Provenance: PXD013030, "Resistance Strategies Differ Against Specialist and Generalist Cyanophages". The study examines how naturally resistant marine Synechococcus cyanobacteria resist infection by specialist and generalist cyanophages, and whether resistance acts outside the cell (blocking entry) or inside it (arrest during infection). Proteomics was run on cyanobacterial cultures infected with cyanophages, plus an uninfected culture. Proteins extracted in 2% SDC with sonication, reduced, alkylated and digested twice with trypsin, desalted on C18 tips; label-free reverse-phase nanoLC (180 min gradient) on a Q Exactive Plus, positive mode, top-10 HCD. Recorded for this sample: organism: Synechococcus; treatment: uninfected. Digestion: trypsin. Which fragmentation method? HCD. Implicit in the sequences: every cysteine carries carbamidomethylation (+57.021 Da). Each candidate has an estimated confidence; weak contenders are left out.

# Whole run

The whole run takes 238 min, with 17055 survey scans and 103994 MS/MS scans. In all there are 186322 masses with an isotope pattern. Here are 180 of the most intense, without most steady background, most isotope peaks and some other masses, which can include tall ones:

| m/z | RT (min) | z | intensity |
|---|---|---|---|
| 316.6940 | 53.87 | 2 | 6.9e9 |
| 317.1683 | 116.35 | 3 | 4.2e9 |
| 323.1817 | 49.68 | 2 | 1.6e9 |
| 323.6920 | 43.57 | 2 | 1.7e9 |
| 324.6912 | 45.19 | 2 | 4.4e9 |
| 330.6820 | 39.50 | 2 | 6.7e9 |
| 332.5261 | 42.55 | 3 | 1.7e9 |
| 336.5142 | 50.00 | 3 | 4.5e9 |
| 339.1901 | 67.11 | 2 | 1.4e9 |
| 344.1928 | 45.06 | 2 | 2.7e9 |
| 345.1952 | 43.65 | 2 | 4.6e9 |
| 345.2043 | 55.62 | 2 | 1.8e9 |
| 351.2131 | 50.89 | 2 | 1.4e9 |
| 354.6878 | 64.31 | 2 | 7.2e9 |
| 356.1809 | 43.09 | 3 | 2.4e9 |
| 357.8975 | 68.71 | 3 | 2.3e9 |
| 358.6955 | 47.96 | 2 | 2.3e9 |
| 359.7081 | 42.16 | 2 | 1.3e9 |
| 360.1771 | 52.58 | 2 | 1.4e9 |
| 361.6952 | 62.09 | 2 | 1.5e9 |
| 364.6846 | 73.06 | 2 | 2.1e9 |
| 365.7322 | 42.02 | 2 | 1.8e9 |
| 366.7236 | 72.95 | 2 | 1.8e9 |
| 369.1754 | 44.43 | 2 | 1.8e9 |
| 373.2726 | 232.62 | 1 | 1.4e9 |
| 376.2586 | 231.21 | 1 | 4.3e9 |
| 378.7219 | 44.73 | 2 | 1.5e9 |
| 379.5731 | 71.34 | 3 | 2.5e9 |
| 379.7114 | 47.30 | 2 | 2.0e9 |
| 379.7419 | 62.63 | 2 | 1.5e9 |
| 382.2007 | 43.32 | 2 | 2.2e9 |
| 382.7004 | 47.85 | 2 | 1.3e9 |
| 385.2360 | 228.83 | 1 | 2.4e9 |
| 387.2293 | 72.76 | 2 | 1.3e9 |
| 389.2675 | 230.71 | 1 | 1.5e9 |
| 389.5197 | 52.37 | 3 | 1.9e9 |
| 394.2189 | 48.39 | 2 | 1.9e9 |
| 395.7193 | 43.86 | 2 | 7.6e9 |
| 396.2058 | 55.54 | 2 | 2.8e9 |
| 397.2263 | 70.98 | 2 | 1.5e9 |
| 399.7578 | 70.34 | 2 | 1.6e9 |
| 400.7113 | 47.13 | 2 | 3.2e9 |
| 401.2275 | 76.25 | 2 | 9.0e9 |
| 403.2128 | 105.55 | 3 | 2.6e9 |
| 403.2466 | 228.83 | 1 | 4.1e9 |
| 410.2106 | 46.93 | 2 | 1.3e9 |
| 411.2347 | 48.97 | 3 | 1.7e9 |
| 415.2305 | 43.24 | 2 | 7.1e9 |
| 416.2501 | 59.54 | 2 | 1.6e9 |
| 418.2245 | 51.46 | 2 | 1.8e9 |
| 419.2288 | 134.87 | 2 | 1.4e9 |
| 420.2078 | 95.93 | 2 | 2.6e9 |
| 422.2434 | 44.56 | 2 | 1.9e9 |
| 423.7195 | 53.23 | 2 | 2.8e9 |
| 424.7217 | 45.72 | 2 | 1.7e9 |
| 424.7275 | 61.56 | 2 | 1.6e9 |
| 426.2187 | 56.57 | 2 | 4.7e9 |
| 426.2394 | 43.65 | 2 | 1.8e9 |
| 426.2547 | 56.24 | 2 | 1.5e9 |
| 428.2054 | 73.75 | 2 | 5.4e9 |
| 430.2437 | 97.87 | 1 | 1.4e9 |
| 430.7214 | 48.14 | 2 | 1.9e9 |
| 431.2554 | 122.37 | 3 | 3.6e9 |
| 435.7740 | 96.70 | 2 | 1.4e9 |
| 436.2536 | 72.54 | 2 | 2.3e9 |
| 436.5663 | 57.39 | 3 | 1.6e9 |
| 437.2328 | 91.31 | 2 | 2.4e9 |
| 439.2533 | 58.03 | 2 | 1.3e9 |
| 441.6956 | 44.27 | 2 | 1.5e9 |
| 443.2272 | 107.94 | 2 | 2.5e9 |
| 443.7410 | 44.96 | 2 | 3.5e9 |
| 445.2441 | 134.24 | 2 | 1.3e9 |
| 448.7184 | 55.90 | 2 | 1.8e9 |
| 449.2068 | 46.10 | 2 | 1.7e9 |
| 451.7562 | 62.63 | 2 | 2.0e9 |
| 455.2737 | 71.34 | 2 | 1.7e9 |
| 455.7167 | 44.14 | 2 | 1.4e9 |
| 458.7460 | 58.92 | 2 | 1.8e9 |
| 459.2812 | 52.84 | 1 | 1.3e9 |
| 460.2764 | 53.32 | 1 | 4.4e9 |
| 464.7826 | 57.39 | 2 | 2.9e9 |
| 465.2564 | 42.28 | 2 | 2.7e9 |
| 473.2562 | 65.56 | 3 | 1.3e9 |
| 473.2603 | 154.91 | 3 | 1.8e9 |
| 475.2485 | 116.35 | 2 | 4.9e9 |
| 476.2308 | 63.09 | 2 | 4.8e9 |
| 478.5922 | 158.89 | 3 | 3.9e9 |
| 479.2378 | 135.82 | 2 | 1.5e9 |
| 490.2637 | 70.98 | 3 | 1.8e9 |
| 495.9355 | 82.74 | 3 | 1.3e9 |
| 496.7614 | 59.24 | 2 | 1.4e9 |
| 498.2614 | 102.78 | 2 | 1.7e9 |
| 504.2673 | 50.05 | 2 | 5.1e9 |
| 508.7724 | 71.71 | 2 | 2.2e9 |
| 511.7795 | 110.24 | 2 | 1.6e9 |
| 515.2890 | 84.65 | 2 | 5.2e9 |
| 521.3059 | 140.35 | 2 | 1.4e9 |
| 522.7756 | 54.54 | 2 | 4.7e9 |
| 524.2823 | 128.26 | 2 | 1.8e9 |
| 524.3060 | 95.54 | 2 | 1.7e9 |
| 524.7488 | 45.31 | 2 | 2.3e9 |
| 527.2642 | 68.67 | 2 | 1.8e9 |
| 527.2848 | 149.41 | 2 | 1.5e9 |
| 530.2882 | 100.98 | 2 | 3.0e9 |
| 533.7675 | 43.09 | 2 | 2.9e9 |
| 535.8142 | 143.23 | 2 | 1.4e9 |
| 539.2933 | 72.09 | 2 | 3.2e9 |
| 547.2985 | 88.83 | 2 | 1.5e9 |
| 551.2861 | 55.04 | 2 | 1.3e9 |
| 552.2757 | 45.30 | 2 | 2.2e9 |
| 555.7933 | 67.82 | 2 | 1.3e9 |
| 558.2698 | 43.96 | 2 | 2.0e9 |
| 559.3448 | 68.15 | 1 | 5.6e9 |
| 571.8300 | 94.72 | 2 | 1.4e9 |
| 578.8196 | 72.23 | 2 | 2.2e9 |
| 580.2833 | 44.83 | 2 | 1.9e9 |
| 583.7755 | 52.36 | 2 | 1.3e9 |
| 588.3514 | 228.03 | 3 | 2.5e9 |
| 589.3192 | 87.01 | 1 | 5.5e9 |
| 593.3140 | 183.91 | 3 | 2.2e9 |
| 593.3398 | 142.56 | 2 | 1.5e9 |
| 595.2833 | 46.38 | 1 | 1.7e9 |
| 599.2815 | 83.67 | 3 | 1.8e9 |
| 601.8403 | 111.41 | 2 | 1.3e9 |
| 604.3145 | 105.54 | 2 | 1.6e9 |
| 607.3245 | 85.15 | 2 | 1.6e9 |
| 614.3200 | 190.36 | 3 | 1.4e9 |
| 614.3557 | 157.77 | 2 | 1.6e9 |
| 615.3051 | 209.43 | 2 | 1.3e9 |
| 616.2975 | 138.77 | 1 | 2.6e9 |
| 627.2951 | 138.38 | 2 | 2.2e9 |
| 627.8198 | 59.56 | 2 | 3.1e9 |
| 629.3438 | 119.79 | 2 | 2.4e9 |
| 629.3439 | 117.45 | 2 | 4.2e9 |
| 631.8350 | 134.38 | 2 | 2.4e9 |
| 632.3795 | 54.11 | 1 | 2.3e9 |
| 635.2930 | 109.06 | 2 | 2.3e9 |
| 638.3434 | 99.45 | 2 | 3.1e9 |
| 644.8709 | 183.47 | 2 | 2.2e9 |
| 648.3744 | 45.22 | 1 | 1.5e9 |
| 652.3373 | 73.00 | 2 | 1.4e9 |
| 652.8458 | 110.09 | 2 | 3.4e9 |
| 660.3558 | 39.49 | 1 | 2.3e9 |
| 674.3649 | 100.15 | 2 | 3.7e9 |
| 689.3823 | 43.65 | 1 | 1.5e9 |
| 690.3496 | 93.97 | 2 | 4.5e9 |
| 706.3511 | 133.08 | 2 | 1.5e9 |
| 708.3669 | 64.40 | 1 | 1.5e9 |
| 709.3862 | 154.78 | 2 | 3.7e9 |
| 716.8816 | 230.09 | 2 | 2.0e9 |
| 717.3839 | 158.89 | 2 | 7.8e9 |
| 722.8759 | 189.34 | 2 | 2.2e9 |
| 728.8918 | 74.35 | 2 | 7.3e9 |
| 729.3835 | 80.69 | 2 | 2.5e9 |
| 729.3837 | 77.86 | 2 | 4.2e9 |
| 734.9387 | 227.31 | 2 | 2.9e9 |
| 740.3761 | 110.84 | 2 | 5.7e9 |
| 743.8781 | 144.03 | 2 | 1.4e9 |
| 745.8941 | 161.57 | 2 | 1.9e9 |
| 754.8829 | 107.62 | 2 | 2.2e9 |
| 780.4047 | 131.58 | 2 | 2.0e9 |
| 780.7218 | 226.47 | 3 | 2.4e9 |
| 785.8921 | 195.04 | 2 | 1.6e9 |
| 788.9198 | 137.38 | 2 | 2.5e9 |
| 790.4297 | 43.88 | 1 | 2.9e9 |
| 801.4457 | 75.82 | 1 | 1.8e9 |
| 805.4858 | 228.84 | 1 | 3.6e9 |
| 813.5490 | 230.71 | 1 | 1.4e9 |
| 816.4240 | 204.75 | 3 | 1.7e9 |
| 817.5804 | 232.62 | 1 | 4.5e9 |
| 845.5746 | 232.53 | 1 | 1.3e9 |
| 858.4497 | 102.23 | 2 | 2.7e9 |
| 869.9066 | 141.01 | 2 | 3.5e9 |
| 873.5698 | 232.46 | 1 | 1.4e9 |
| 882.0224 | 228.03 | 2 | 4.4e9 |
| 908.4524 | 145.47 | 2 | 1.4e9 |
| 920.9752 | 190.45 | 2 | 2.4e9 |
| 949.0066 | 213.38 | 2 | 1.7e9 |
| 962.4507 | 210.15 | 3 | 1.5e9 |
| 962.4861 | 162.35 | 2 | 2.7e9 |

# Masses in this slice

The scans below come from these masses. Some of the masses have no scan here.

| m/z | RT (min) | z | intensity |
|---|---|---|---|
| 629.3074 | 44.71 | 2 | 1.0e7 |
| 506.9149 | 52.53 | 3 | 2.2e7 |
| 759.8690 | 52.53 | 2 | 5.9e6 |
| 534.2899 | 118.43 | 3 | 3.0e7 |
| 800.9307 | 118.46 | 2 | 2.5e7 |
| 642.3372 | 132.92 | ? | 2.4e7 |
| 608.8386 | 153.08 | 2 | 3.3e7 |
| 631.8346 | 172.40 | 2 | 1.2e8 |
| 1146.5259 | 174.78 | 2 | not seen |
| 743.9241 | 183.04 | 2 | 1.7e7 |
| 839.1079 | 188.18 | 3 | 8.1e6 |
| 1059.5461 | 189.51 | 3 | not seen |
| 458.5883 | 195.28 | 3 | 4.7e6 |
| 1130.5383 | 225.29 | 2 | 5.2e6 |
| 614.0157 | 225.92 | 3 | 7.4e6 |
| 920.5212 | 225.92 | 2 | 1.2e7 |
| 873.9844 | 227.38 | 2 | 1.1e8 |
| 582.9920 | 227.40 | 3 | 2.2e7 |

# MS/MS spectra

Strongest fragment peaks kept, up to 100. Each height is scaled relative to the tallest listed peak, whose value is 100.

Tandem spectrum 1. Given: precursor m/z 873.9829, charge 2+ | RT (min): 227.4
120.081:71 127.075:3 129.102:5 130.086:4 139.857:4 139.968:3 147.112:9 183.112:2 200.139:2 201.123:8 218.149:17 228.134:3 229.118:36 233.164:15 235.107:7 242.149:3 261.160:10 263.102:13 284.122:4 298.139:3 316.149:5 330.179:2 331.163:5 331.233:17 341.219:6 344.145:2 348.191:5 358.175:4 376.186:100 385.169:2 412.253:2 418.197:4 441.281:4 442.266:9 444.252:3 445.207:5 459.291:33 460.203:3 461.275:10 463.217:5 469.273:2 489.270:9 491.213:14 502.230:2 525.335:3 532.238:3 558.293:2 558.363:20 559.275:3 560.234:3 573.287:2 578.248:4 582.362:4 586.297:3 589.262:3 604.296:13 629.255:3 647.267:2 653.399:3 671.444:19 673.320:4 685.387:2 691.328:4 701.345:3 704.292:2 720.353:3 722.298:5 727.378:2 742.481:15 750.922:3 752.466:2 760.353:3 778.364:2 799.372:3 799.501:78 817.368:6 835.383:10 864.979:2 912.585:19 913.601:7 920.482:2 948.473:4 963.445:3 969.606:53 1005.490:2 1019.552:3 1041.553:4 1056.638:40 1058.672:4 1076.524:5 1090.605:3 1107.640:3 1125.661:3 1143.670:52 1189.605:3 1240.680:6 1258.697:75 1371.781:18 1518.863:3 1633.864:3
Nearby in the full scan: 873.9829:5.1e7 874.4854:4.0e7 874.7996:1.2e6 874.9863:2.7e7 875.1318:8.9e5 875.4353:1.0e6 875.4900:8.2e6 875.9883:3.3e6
Candidate: IDFLDSSGLGALVQLAK - firm, 99%
Interpreted peaks: y1 at 147.112, y2 at 218.149, y3 at 331.233, y4 at 459.291, y5 at 558.363, y6 at 671.444, y7 at 742.481, y8 at 799.501, y9 at 912.585, y10 at 969.606, y11 at 1056.638, y12 at 1143.670, y13 at 1258.697, y14 at 1371.781, y15 at 1518.863, y16 at 1633.864, b2 at 229.118, b3 at 376.186, b4 at 489.270, b5 at 604.296, b6 at 691.328, b7 at 778.364, b8 at 835.383, b9 at 948.473, b10 at 1005.490, b11 at 1076.524, b12 at 1189.605, y1-H2O at 129.102, y1-NH3 at 130.086, y2-H2O at 200.139, y4-H2O at 441.281, y4-NH3 at 442.266, y12-H2O at 1125.661, y13-H2O at 1240.680, y15-H2O++ at 750.922, b3-H2O at 358.175, b6-H2O at 673.320, b7-H2O at 760.353, b8-H2O at 817.368, a2 at 201.123, a3 at 348.191, a4 at 461.275, precursor-H2O++ at 864.979, internal VQ at 228.134, internal FL-CO at 233.164, internal DF-CO at 235.107, internal QL at 242.149, internal FL at 261.160, internal DF at 263.102, internal LDS-H2O at 298.139, internal LDS at 316.149, internal LVQ at 341.219, internal ALVQ at 412.253, internal FLDS at 463.217, internal DFLD at 491.213, F immonium at 120.081

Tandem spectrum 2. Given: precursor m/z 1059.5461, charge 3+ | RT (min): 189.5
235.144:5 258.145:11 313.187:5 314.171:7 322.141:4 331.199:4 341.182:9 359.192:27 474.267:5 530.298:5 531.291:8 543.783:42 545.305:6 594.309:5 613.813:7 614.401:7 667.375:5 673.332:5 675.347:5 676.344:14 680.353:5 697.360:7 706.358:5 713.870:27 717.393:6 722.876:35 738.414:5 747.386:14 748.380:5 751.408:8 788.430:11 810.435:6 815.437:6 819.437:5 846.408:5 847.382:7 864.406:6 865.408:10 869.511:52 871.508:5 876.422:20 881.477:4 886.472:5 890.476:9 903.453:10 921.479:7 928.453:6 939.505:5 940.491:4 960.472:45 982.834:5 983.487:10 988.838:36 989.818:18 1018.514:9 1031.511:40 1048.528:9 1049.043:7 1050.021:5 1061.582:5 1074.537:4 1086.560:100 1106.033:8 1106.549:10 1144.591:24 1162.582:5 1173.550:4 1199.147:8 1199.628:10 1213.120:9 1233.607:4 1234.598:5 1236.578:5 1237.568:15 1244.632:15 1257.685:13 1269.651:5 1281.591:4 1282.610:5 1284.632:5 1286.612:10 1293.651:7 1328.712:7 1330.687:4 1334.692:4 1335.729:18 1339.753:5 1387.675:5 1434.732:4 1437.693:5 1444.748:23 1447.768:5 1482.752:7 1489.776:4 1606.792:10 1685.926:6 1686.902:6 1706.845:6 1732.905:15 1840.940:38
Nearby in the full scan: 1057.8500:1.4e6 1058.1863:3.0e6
Candidate: unassigned

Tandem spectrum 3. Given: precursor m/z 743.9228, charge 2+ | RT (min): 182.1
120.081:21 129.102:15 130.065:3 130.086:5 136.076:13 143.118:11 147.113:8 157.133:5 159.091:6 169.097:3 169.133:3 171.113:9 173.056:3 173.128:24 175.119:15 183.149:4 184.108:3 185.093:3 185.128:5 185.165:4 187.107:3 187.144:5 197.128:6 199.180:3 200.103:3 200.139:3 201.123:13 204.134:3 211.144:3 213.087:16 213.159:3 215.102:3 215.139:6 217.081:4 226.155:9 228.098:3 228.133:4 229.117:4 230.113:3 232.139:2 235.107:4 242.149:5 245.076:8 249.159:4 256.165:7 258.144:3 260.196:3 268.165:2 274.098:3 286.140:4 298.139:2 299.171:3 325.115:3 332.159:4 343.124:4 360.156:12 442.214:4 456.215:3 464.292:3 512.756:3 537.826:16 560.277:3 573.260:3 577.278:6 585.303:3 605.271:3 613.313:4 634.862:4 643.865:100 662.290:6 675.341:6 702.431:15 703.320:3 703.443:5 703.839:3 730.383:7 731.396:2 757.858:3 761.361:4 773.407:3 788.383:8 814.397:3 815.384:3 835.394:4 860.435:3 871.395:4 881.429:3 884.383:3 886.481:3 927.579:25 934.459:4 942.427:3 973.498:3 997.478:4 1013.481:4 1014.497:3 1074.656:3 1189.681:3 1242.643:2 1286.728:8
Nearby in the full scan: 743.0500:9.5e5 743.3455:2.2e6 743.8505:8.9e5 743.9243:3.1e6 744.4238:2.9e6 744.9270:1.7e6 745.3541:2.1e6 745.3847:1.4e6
Candidate: SIPDFPKPGILFR - good, 95%
Interpreted peaks: y1 at 175.119, y6 at 702.431, y8 at 927.579, y8++ at 464.292, y9 at 1074.656, y9++ at 537.826, y10 at 1189.681, y11 at 1286.728, y11++ at 643.865, b2 at 201.123, b5 at 560.277, y11-H2O++ at 634.862, a2 at 173.128, internal PGI at 268.165, internal PDF at 360.156, internal PDFPK at 585.303, F immonium at 120.081

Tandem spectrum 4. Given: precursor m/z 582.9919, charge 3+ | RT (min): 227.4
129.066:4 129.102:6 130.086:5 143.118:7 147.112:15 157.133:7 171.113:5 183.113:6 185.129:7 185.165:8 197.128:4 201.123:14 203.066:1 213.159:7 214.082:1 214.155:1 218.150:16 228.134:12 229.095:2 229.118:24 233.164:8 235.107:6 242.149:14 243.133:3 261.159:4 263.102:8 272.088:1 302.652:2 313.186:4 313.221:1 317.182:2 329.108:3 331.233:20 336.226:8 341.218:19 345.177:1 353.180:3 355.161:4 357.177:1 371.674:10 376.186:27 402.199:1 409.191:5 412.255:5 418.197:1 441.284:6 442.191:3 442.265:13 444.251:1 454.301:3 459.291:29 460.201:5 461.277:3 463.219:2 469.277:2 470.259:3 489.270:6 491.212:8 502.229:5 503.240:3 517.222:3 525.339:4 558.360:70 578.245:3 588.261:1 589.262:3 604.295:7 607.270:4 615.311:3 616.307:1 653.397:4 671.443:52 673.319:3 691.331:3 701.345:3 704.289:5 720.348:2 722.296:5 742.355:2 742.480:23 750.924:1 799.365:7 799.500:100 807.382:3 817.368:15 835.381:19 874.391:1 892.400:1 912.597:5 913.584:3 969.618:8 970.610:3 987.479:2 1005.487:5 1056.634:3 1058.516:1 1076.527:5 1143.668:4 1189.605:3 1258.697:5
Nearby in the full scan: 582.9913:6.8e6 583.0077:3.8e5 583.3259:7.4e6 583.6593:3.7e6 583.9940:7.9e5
The same neutral mass as scan 1, at another charge and at about the same time. Recurring here: scan 1's y4, y5, y6, y7, y8, y11, y12 and y13.
Candidate: IDFLDSSGLGALVQLAK - firm, 99%
Interpreted peaks: y1 at 147.112, y2 at 218.150, y3 at 331.233, y4 at 459.291, y5 at 558.360, y6 at 671.443, y6++ at 336.226, y7 at 742.480, y8 at 799.500, y11 at 1056.634, y12 at 1143.668, y13 at 1258.697, b2 at 229.118, b3 at 376.186, b4 at 489.270, b5 at 604.295, b6 at 691.331, b8 at 835.381, b10 at 1005.487, b11 at 1076.527, b12 at 1189.605, y1-H2O at 129.102, y1-NH3 at 130.086, y3-H2O at 313.221, y4-H2O at 441.284, y4-NH3 at 442.265, y15-H2O++ at 750.924, b6-H2O at 673.319, b8-H2O at 817.368, b10-H2O at 987.479, b11-H2O at 1058.516, a2 at 201.123, a4 at 461.277, a8 at 807.382, internal GA at 129.066, internal GL-CO at 143.118, internal AL-CO at 157.133, internal GL at 171.113, internal AL at 185.129, internal LV-CO at 185.165, internal DS at 203.066, internal LV at 213.159, internal QL-CO at 214.155, internal VQ at 228.134, internal FL-CO at 233.164, internal DF-CO at 235.107, internal QL at 242.149, internal FL at 261.159, internal DF at 263.102, internal QLA at 313.186, internal LVQ at 341.218, internal SSGL at 345.177, internal ALVQ at 412.255, internal LVQL at 454.301, internal FLDS at 463.219, internal DFLD at 491.212

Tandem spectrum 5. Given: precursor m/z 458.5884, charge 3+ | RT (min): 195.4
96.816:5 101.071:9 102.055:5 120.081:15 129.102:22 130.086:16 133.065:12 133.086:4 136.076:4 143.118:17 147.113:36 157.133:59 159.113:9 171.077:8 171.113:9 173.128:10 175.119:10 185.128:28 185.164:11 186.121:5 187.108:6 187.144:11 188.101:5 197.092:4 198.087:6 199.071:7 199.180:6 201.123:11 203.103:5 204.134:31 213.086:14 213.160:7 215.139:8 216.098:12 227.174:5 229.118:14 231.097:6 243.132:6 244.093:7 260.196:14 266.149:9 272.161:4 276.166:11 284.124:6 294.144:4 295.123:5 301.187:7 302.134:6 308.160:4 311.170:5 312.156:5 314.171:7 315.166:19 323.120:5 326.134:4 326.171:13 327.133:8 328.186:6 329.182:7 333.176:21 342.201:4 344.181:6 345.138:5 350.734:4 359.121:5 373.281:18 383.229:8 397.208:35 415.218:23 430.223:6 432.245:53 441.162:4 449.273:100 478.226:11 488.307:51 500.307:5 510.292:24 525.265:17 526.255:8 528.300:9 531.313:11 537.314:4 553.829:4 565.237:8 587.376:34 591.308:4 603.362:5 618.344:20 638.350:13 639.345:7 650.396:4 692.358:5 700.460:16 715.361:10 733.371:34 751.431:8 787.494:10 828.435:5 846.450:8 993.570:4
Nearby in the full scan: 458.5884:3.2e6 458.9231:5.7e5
Candidate: AIETIIDSVVEGK - firm, 99%
Interpreted peaks: y1 at 147.113, y2 at 204.134, y3 at 333.176, y4 at 432.245, y5 at 531.313, y6 at 618.344, y7 at 733.371, y8 at 846.450, b2 at 185.128, b3 at 314.171, b4 at 415.218, b5 at 528.300, y1-H2O at 129.102, y1-NH3 at 130.086, y2-H2O at 186.121, y2-NH3 at 187.108, y3-H2O at 315.166, y7-H2O at 715.361, b4-H2O at 397.208, b5-H2O at 510.292, a2 at 157.133, a5 at 500.307, internal DSV-H2O at 284.124, internal DSV at 302.134, internal IET-H2O at 326.171, internal VVE at 328.186, internal IID at 342.201, internal IET at 344.181, E immonium at 102.055

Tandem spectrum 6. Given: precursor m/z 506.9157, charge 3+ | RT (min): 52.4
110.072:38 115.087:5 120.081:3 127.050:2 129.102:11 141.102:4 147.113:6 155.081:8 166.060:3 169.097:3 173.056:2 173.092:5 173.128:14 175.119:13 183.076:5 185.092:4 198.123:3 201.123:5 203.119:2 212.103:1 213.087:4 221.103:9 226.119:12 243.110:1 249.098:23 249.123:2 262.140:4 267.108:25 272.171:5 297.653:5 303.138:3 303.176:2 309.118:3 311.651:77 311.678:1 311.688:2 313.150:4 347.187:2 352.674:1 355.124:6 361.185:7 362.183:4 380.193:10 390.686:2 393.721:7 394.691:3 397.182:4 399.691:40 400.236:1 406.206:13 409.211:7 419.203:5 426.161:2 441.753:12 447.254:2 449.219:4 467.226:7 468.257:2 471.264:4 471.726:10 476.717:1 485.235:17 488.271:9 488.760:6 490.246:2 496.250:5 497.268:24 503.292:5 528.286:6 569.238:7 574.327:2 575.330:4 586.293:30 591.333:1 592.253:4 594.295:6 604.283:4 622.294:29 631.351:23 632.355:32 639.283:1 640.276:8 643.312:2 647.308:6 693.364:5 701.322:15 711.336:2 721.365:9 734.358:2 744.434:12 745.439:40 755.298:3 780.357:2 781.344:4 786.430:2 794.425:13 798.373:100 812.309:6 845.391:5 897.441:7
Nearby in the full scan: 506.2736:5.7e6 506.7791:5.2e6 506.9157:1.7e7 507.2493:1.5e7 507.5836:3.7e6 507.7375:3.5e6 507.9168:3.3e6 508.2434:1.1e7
Candidate: PQSTAHVPDGEQPR - firm, 99%
Interpreted peaks: y1 at 175.119, y2 at 272.171, y5 at 586.293, y6 at 701.322, y7 at 798.373, y7++ at 399.691, y8 at 897.441, y12++ at 647.308, y13++ at 711.336, b2 at 226.119, b3 at 313.150, b5 at 485.235, b6 at 622.294, b6++ at 311.651, b7 at 721.365, b7++ at 361.185, b9++ at 467.226, y7-H2O at 780.357, y7-NH3 at 781.344, y7-H2O++ at 390.686, b6-H2O at 604.283, b6-NH3++ at 303.138, b7-NH3++ at 352.674, a2 at 198.123, a6 at 594.295, a7 at 693.364, internal TA-H2O at 155.081, internal DG at 173.056, internal TA at 173.092, internal PD-CO at 185.092, internal PD at 213.087, internal STAH at 397.182, H immonium at 110.072

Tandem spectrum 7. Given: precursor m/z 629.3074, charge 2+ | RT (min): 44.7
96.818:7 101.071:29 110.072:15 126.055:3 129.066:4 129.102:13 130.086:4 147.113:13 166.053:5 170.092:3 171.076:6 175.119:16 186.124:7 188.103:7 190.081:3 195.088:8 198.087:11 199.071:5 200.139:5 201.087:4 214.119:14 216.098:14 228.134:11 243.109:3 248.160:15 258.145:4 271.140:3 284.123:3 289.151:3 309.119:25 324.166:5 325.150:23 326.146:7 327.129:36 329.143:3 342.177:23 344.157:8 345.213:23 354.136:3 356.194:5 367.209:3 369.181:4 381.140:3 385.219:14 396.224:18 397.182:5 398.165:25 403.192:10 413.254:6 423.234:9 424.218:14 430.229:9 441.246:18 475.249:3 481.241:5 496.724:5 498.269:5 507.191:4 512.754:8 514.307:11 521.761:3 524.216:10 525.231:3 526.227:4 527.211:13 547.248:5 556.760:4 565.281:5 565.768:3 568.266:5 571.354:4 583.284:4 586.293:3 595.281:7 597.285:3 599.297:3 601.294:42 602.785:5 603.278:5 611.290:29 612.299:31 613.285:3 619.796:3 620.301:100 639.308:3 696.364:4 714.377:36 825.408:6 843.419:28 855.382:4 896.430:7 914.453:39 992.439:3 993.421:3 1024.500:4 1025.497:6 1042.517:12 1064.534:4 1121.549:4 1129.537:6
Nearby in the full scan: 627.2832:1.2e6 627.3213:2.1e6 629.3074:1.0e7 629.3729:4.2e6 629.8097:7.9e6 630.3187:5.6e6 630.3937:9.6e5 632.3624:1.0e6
Candidate: QSQAEISEHTK - firm, 99%
Interpreted peaks: y1 at 147.113, y2 at 248.160, y3 at 385.219, y5 at 601.294, y6 at 714.377, y7 at 843.419, y8 at 914.453, y9 at 1042.517, y9++ at 521.761, y10 at 1129.537, y10++ at 565.281, b2 at 216.098, b3 at 344.157, y1-H2O at 129.102, y1-NH3 at 130.086, y3-H2O at 367.209, y5-H2O at 583.284, y6-H2O at 696.364, y7-H2O at 825.408, y9-H2O at 1024.500, y9-NH3 at 1025.497, y9-H2O++ at 512.754, y10-NH3++ at 556.760, b2-H2O at 198.087, b2-NH3 at 199.071, b3-H2O at 326.146, b3-NH3 at 327.129, b4-H2O at 397.182, b4-NH3 at 398.165, b5-H2O at 526.227, b5-NH3 at 527.211, b6-H2O at 639.308, b8-H2O at 855.382, b9-H2O at 992.439, b9-NH3 at 993.421, b9-H2O++ at 496.724, b10-H2O++ at 547.248, a1 at 101.071, a2 at 188.103, precursor-H2O++ at 620.301, internal AE at 201.087, internal QAE at 329.143, H immonium at 110.072

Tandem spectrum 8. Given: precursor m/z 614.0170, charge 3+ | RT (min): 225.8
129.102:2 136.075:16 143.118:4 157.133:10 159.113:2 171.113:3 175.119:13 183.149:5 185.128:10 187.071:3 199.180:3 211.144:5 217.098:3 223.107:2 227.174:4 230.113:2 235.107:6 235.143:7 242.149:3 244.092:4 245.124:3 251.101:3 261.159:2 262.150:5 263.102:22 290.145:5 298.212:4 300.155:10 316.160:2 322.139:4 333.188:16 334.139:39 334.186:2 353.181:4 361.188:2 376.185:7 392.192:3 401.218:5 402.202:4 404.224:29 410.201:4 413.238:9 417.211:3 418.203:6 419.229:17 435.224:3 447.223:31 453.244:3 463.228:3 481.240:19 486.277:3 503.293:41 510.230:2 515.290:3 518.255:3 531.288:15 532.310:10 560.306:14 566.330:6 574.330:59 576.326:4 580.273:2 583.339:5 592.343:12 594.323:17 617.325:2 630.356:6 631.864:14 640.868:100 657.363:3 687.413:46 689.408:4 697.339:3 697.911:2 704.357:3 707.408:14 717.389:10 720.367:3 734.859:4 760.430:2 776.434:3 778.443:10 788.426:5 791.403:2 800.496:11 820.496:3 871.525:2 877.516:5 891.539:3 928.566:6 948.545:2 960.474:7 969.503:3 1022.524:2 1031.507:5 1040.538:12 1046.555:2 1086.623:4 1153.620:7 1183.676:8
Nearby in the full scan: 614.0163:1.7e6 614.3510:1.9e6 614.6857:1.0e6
Candidate: FDAILPPGTGAILAVAASR - firm, 99%
Interpreted peaks: y1 at 175.119, y2 at 262.150, y3 at 333.188, y4 at 404.224, y5 at 503.293, y6 at 574.330, y7 at 687.413, y8 at 800.496, y12 at 1086.623, y13 at 1183.676, y13++ at 592.343, y14++ at 640.868, b2 at 263.102, b3 at 334.139, b4 at 447.223, b5 at 560.306, b6 at 657.363, b10 at 969.503, b11 at 1040.538, b12 at 1153.620, y2-NH3 at 245.124, y3-NH3 at 316.160, y13-H2O++ at 583.339, y14-H2O++ at 631.864, b11-H2O at 1022.524, a2 at 235.107, a4 at 419.229, a5 at 532.310, internal AV-CO at 143.118, internal AI-CO at 157.133, internal AV at 171.113, internal LP-CO at 183.149, internal AI at 185.128, internal DA at 187.071, internal IL-CO at 199.180, internal LP at 211.144, internal IL at 227.174, internal TGA at 230.113, internal GAI at 242.149, internal AIL at 298.212, internal DAI at 300.155, internal PPGT at 353.181, internal PPGTG at 410.201, internal DAIL at 413.238, internal PPGTGA at 481.240

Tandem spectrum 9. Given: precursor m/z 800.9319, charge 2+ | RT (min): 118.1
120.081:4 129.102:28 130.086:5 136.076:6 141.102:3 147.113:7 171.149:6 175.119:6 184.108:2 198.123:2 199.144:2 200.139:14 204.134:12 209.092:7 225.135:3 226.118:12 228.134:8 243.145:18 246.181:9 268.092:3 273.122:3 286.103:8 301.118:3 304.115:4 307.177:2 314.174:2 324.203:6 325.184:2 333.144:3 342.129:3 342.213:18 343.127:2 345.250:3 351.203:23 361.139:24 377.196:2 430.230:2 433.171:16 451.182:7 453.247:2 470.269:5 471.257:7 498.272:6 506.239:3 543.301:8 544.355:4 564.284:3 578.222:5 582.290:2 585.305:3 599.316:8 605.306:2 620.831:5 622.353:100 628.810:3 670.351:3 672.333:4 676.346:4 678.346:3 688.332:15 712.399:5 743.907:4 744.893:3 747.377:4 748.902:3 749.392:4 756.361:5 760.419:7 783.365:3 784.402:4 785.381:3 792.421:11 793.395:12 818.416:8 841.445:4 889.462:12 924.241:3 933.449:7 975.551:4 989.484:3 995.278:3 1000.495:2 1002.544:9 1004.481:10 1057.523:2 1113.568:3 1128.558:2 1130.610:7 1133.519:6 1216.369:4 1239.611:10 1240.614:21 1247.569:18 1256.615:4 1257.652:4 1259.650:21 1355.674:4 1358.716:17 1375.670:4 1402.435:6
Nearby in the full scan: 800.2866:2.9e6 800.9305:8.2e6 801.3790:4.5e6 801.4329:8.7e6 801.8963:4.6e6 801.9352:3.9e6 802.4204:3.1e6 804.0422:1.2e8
Candidate: NKVEQLESEAQVVK - firm, 99%
Interpreted peaks: y1 at 147.113, y2 at 246.181, y3 at 345.250, y7 at 760.419, y8 at 889.462, y9 at 1002.544, y10 at 1130.610, y11 at 1259.650, y12 at 1358.716, y13++ at 743.907, b2 at 243.145, b3 at 342.213, b4 at 471.257, b5 at 599.316, b6 at 712.399, b7 at 841.445, b9 at 1057.523, b10 at 1128.558, b11 at 1256.615, b11++ at 628.810, b12 at 1355.674, b12++ at 678.346, y1-H2O at 129.102, y1-NH3 at 130.086, y10-NH3 at 1113.568, b2-H2O at 225.135, b2-NH3 at 226.118, b3-H2O at 324.203, b3-NH3 at 325.184, b4-H2O at 453.247, b5-NH3 at 582.290, precursor-NH3++ at 792.421

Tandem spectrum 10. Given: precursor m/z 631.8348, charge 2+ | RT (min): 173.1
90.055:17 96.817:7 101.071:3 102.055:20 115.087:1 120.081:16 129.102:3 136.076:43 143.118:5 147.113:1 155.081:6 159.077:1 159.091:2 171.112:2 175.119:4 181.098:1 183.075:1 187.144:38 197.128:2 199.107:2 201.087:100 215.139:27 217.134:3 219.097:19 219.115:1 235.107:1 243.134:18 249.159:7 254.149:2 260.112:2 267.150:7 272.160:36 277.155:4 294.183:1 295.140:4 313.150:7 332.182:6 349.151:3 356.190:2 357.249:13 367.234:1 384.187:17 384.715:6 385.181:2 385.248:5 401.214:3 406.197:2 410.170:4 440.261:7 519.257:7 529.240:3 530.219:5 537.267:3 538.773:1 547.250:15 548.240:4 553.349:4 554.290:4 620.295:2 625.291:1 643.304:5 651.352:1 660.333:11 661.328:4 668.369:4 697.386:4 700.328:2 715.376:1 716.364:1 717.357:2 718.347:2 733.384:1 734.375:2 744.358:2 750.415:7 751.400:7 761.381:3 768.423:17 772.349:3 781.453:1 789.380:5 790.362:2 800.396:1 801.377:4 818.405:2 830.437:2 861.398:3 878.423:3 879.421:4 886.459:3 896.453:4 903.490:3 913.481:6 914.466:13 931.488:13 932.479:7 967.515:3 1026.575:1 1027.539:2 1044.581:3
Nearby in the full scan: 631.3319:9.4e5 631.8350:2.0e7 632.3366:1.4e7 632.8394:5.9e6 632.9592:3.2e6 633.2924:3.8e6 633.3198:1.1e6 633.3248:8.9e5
Candidate: TLGLPTNAYIEA - firm, 99%
Interpreted peaks: y1 at 90.055, y2 at 219.097, y3 at 332.182, y8 at 878.423, b2 at 215.139, b3 at 272.160, b4 at 385.248, b7 at 697.386, b8 at 768.423, b9 at 931.488, b10 at 1044.581, y2-H2O at 201.087, y8-NH3 at 861.398, b2-H2O at 197.128, b3-H2O at 254.149, b4-H2O at 367.234, b8-H2O at 750.415, b8-NH3 at 751.400, b9-H2O at 913.481, b9-NH3 at 914.466, b10-NH3 at 1027.539, a2 at 187.144, a4 at 357.249, a9 at 903.490, internal LG-CO at 143.118, internal LG at 171.112, internal PT-H2O at 181.098, internal PT at 199.107, internal AY at 235.107, internal IE at 243.134, internal YI-CO at 249.159, internal YI at 277.155, internal PTN-H2O at 295.140, internal PTN at 313.150, internal NAY at 349.151, internal PTNA at 384.187, internal YIE at 406.197, internal PTNAY at 547.250, internal PTNAYI at 660.333, E immonium at 102.055, Y immonium at 136.076

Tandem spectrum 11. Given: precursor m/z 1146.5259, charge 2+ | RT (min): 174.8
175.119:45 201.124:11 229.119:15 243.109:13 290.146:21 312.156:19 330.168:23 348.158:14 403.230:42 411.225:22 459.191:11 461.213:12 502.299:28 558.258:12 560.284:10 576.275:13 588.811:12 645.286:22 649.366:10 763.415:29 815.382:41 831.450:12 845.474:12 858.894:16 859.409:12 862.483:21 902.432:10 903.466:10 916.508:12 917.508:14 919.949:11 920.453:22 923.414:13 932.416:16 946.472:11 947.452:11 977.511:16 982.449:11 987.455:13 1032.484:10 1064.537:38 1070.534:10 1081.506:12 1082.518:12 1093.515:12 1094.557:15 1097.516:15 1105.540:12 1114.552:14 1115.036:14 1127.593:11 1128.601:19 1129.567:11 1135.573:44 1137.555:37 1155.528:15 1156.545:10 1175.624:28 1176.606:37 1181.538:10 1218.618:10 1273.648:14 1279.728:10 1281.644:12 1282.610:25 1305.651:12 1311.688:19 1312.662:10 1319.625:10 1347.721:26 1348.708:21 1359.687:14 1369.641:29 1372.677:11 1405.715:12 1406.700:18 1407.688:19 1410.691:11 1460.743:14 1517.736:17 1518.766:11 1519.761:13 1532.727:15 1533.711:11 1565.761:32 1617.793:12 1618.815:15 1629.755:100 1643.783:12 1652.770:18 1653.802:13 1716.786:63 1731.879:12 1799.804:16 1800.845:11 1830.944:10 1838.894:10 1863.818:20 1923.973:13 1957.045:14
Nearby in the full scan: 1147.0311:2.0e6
Candidate: VETVM(+15.99)SPYSM(+15.99)ASDVNFVLDR - firm, 99%
Interpreted peaks: y1 at 175.119, y2 at 290.146, y3 at 403.230, y4 at 502.299, y5 at 649.366, y6 at 763.415, y7 at 862.483, y8 at 977.511, y9 at 1064.537, y10 at 1135.573, y11 at 1282.610, y12 at 1369.641, y14 at 1629.755, y14++ at 815.382, y15 at 1716.786, y15++ at 858.894, y16 at 1863.818, y16++ at 932.416, y18++ at 1032.484, b2 at 229.119, b3 at 330.168, b5 at 576.275, b8 at 923.414, y11-CH4SO at 1218.618, y12-CH4SO at 1305.651, y14-CH4SO at 1565.761, b3-H2O at 312.156, b4-H2O at 411.225, b5-H2O at 558.258, b6-H2O at 645.286, a2 at 201.124, internal TVM(+15.99) at 348.158

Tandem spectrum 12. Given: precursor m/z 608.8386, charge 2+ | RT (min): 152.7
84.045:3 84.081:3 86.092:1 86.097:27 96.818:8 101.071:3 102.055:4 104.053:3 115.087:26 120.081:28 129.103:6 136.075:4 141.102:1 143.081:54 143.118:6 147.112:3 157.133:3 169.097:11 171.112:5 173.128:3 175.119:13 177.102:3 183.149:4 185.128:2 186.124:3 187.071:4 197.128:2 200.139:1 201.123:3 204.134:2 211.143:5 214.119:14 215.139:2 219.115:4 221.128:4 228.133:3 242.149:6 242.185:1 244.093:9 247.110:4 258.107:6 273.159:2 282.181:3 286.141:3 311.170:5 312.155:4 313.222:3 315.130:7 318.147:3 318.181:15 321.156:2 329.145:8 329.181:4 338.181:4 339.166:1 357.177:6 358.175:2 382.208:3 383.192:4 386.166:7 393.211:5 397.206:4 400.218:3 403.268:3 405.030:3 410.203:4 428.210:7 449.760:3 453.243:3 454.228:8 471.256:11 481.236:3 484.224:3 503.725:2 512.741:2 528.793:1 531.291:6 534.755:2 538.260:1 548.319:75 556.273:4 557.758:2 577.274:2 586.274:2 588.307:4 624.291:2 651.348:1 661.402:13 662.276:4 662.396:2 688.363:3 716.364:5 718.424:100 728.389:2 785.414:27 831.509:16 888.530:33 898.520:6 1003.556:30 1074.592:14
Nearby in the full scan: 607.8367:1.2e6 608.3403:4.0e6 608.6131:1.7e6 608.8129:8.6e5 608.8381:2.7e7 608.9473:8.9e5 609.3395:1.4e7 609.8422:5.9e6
Candidate: AAAN(+0.98)GLGLPLYR - firm, 99%
Interpreted peaks: y1 at 175.119, y2 at 338.181, y4 at 548.319, y5 at 661.402, y6 at 718.424, y7 at 831.509, y8 at 888.530, y9 at 1003.556, y10 at 1074.592, b2 at 143.081, b3 at 214.119, b4 at 329.145, b5 at 386.166, b7 at 556.273, y2-NH3 at 321.156, y4-NH3 at 531.291, b6-H2O at 481.236, b7-H2O at 538.260, b8-H2O at 651.348, a2 at 115.087, a3 at 186.124, internal GL-CO at 143.118, internal GL at 171.112, internal LP-CO at 183.149, internal AN(+0.98) at 187.071, internal LP at 211.143, internal GLG at 228.133, internal AN(+0.98)G at 244.093, internal AAN(+0.98) at 258.107, internal N(+0.98)GL at 286.141, internal AAN(+0.98)G at 315.130, internal AN(+0.98)GL at 357.177, L/I immonium at 86.097, Y immonium at 136.075

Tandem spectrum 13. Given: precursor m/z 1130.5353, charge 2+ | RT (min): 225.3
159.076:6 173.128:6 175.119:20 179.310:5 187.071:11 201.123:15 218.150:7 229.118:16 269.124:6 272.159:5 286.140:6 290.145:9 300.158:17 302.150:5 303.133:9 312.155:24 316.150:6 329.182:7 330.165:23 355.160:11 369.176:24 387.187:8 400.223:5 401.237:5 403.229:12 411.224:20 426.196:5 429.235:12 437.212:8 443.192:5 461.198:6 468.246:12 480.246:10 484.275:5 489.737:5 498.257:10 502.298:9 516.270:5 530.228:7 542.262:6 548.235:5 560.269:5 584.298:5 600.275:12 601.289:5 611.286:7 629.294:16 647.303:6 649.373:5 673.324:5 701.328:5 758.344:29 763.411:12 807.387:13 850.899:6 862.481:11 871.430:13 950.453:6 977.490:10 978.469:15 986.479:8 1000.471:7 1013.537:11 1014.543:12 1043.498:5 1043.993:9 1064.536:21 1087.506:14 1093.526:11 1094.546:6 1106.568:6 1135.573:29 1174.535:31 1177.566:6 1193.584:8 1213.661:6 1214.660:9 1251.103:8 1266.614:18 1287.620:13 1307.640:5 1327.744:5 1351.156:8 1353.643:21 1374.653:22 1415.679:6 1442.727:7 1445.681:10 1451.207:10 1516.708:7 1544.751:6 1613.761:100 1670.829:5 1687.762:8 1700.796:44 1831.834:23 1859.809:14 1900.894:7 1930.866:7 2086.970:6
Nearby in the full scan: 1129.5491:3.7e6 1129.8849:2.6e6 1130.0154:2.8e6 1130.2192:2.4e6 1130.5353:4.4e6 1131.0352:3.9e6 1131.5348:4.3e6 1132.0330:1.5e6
Relative to scan 11, the neutral mass is about 31.98 Da lighter. Recurring here: that scan's y2, y3, y4, y5, y6, y7, y9 and y10. Moved by the same mass: that scan's y16 to 1831.834.
Candidate: VETVMSPYSMASDVNFVLDR - firm, 99%
Interpreted peaks: y1 at 175.119, y2 at 290.145, y3 at 403.229, y4 at 502.298, y5 at 649.373, y6 at 763.411, y7 at 862.481, y9 at 1064.536, y10 at 1135.573, y11 at 1266.614, y12 at 1353.643, y13 at 1516.708, y14 at 1613.761, y14++ at 807.387, y15 at 1700.796, y15++ at 850.899, y16 at 1831.834, b2 at 229.118, b3 at 330.165, b4 at 429.235, b5 at 560.269, b6 at 647.303, b3-H2O at 312.155, b4-H2O at 411.224, b5-H2O at 542.262, b6-H2O at 629.294, a2 at 201.123, a4 at 401.237, internal AS at 159.076

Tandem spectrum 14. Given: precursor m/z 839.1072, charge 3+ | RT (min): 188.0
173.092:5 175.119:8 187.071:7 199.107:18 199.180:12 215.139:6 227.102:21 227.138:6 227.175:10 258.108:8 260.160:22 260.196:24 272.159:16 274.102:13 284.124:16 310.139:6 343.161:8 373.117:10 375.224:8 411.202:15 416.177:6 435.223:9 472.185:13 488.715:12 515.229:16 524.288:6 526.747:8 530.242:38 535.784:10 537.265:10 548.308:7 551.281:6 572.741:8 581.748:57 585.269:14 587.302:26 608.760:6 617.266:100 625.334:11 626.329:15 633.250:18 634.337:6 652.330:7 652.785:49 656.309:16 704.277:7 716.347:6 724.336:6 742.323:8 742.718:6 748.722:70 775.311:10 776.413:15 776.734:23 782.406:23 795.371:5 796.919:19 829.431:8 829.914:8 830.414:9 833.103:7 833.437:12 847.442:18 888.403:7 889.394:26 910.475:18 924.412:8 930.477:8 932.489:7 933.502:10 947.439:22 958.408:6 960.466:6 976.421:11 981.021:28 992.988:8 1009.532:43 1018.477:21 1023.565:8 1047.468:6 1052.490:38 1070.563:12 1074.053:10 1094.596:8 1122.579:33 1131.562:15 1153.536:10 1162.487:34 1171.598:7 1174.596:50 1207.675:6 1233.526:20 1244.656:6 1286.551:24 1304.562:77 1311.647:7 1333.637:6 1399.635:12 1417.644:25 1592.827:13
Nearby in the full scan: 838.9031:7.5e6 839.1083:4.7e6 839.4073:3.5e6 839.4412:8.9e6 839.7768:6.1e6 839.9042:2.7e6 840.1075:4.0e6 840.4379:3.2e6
Candidate: VATPEGPGLTPALHPFTLEPDDLK - firm, 99%
Interpreted peaks: y2 at 260.196, y3 at 375.224, y5 at 587.302, y6 at 716.347, y7 at 829.431, y8 at 930.477, y10 at 1174.596, y11 at 1311.647, y14 at 1592.827, y14++ at 796.919, y15++ at 847.442, y17++ at 932.489, y18++ at 981.021, y19++ at 1009.532, y20++ at 1074.053, y21++ at 1122.579, y21+++ at 748.722, y22+++ at 782.406, b3 at 272.159, b7 at 652.330, b6-H2O at 537.265, precursor-H2O+++ at 833.103, precursor-NH3+++ at 833.437, internal PEG at 284.124, internal PEGPGL at 551.281
Probably co-isolated: TPTTEPDFSADAALIGA (2+), giving b2 at 199.107, y3 at 260.160, b5 at 530.242, b7 at 742.323, b8 at 889.394, b9 at 976.421, b10 at 1047.468, b11 at 1162.487, b12 at 1233.526, b13 at 1304.562, b14 at 1417.644

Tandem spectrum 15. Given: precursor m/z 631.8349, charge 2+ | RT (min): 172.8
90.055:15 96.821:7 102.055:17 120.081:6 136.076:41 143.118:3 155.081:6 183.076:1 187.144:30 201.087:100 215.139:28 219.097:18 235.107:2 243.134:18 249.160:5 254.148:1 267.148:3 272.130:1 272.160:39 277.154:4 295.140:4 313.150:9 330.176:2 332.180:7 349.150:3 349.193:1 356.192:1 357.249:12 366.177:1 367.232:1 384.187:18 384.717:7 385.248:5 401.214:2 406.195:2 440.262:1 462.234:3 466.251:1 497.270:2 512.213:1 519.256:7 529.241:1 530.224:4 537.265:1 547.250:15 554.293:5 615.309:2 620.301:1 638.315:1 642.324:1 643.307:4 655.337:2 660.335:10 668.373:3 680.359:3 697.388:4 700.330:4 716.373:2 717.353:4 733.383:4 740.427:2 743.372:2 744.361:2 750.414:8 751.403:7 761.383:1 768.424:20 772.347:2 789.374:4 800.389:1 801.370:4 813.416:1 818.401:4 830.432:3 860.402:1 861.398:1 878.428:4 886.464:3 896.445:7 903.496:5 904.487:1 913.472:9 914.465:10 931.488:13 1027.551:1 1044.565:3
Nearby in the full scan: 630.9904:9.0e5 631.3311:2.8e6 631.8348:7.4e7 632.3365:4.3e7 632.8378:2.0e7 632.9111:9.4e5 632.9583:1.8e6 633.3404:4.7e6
Same precursor as scan 10 and at about the same time. Recurring here: scan 10's b7, b8, b9, b10, y1, y2, y3 and y8.
Candidate: TLGLPTNAYIEA - firm, 99%
Interpreted peaks: y1 at 90.055, y2 at 219.097, y3 at 332.180, y8 at 878.428, b2 at 215.139, b3 at 272.160, b4 at 385.248, b7 at 697.388, b8 at 768.424, b9 at 931.488, b10 at 1044.565, y2-H2O at 201.087, y8-NH3 at 861.398, b3-H2O at 254.148, b4-H2O at 367.232, b7-NH3 at 680.359, b8-H2O at 750.414, b8-NH3 at 751.403, b9-H2O at 913.472, b9-NH3 at 914.465, b10-NH3 at 1027.551, a2 at 187.144, a4 at 357.249, a8 at 740.427, a9 at 903.496, internal AY at 235.107, internal IE at 243.134, internal YI-CO at 249.160, internal YI at 277.154, internal PTN-H2O at 295.140, internal PTN at 313.150, internal NAY at 349.150, internal PTNA at 384.187, internal YIE at 406.195, internal NAYI at 462.234, internal PTNAY at 547.250, internal PTNAYI at 660.335, E immonium at 102.055, Y immonium at 136.076

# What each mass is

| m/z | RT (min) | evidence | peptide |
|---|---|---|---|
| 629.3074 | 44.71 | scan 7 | QSQAEISEHTK |
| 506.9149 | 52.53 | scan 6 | PQSTAHVPDGEQPR |
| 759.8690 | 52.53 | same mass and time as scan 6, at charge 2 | PQSTAHVPDGEQPR |
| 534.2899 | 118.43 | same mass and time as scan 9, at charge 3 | NKVEQLESEAQVVK |
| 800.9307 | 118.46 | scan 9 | NKVEQLESEAQVVK |
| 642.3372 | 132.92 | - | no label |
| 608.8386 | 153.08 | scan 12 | AAAN(+0.98)GLGLPLYR |
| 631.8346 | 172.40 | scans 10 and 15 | TLGLPTNAYIEA |
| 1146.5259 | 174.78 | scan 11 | VETVM(+15.99)SPYSM(+15.99)ASDVNFVLDR |
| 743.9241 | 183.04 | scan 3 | SIPDFPKPGILFR |
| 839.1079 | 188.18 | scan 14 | VATPEGPGLTPALHPFTLEPDDLK |
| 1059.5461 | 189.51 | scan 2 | no label |
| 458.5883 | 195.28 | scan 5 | AIETIIDSVVEGK |
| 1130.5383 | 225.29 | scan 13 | VETVMSPYSMASDVNFVLDR |
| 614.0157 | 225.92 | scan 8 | FDAILPPGTGAILAVAASR |
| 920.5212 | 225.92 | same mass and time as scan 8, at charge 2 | FDAILPPGTGAILAVAASR |
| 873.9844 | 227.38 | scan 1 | IDFLDSSGLGALVQLAK |
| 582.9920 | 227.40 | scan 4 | IDFLDSSGLGALVQLAK |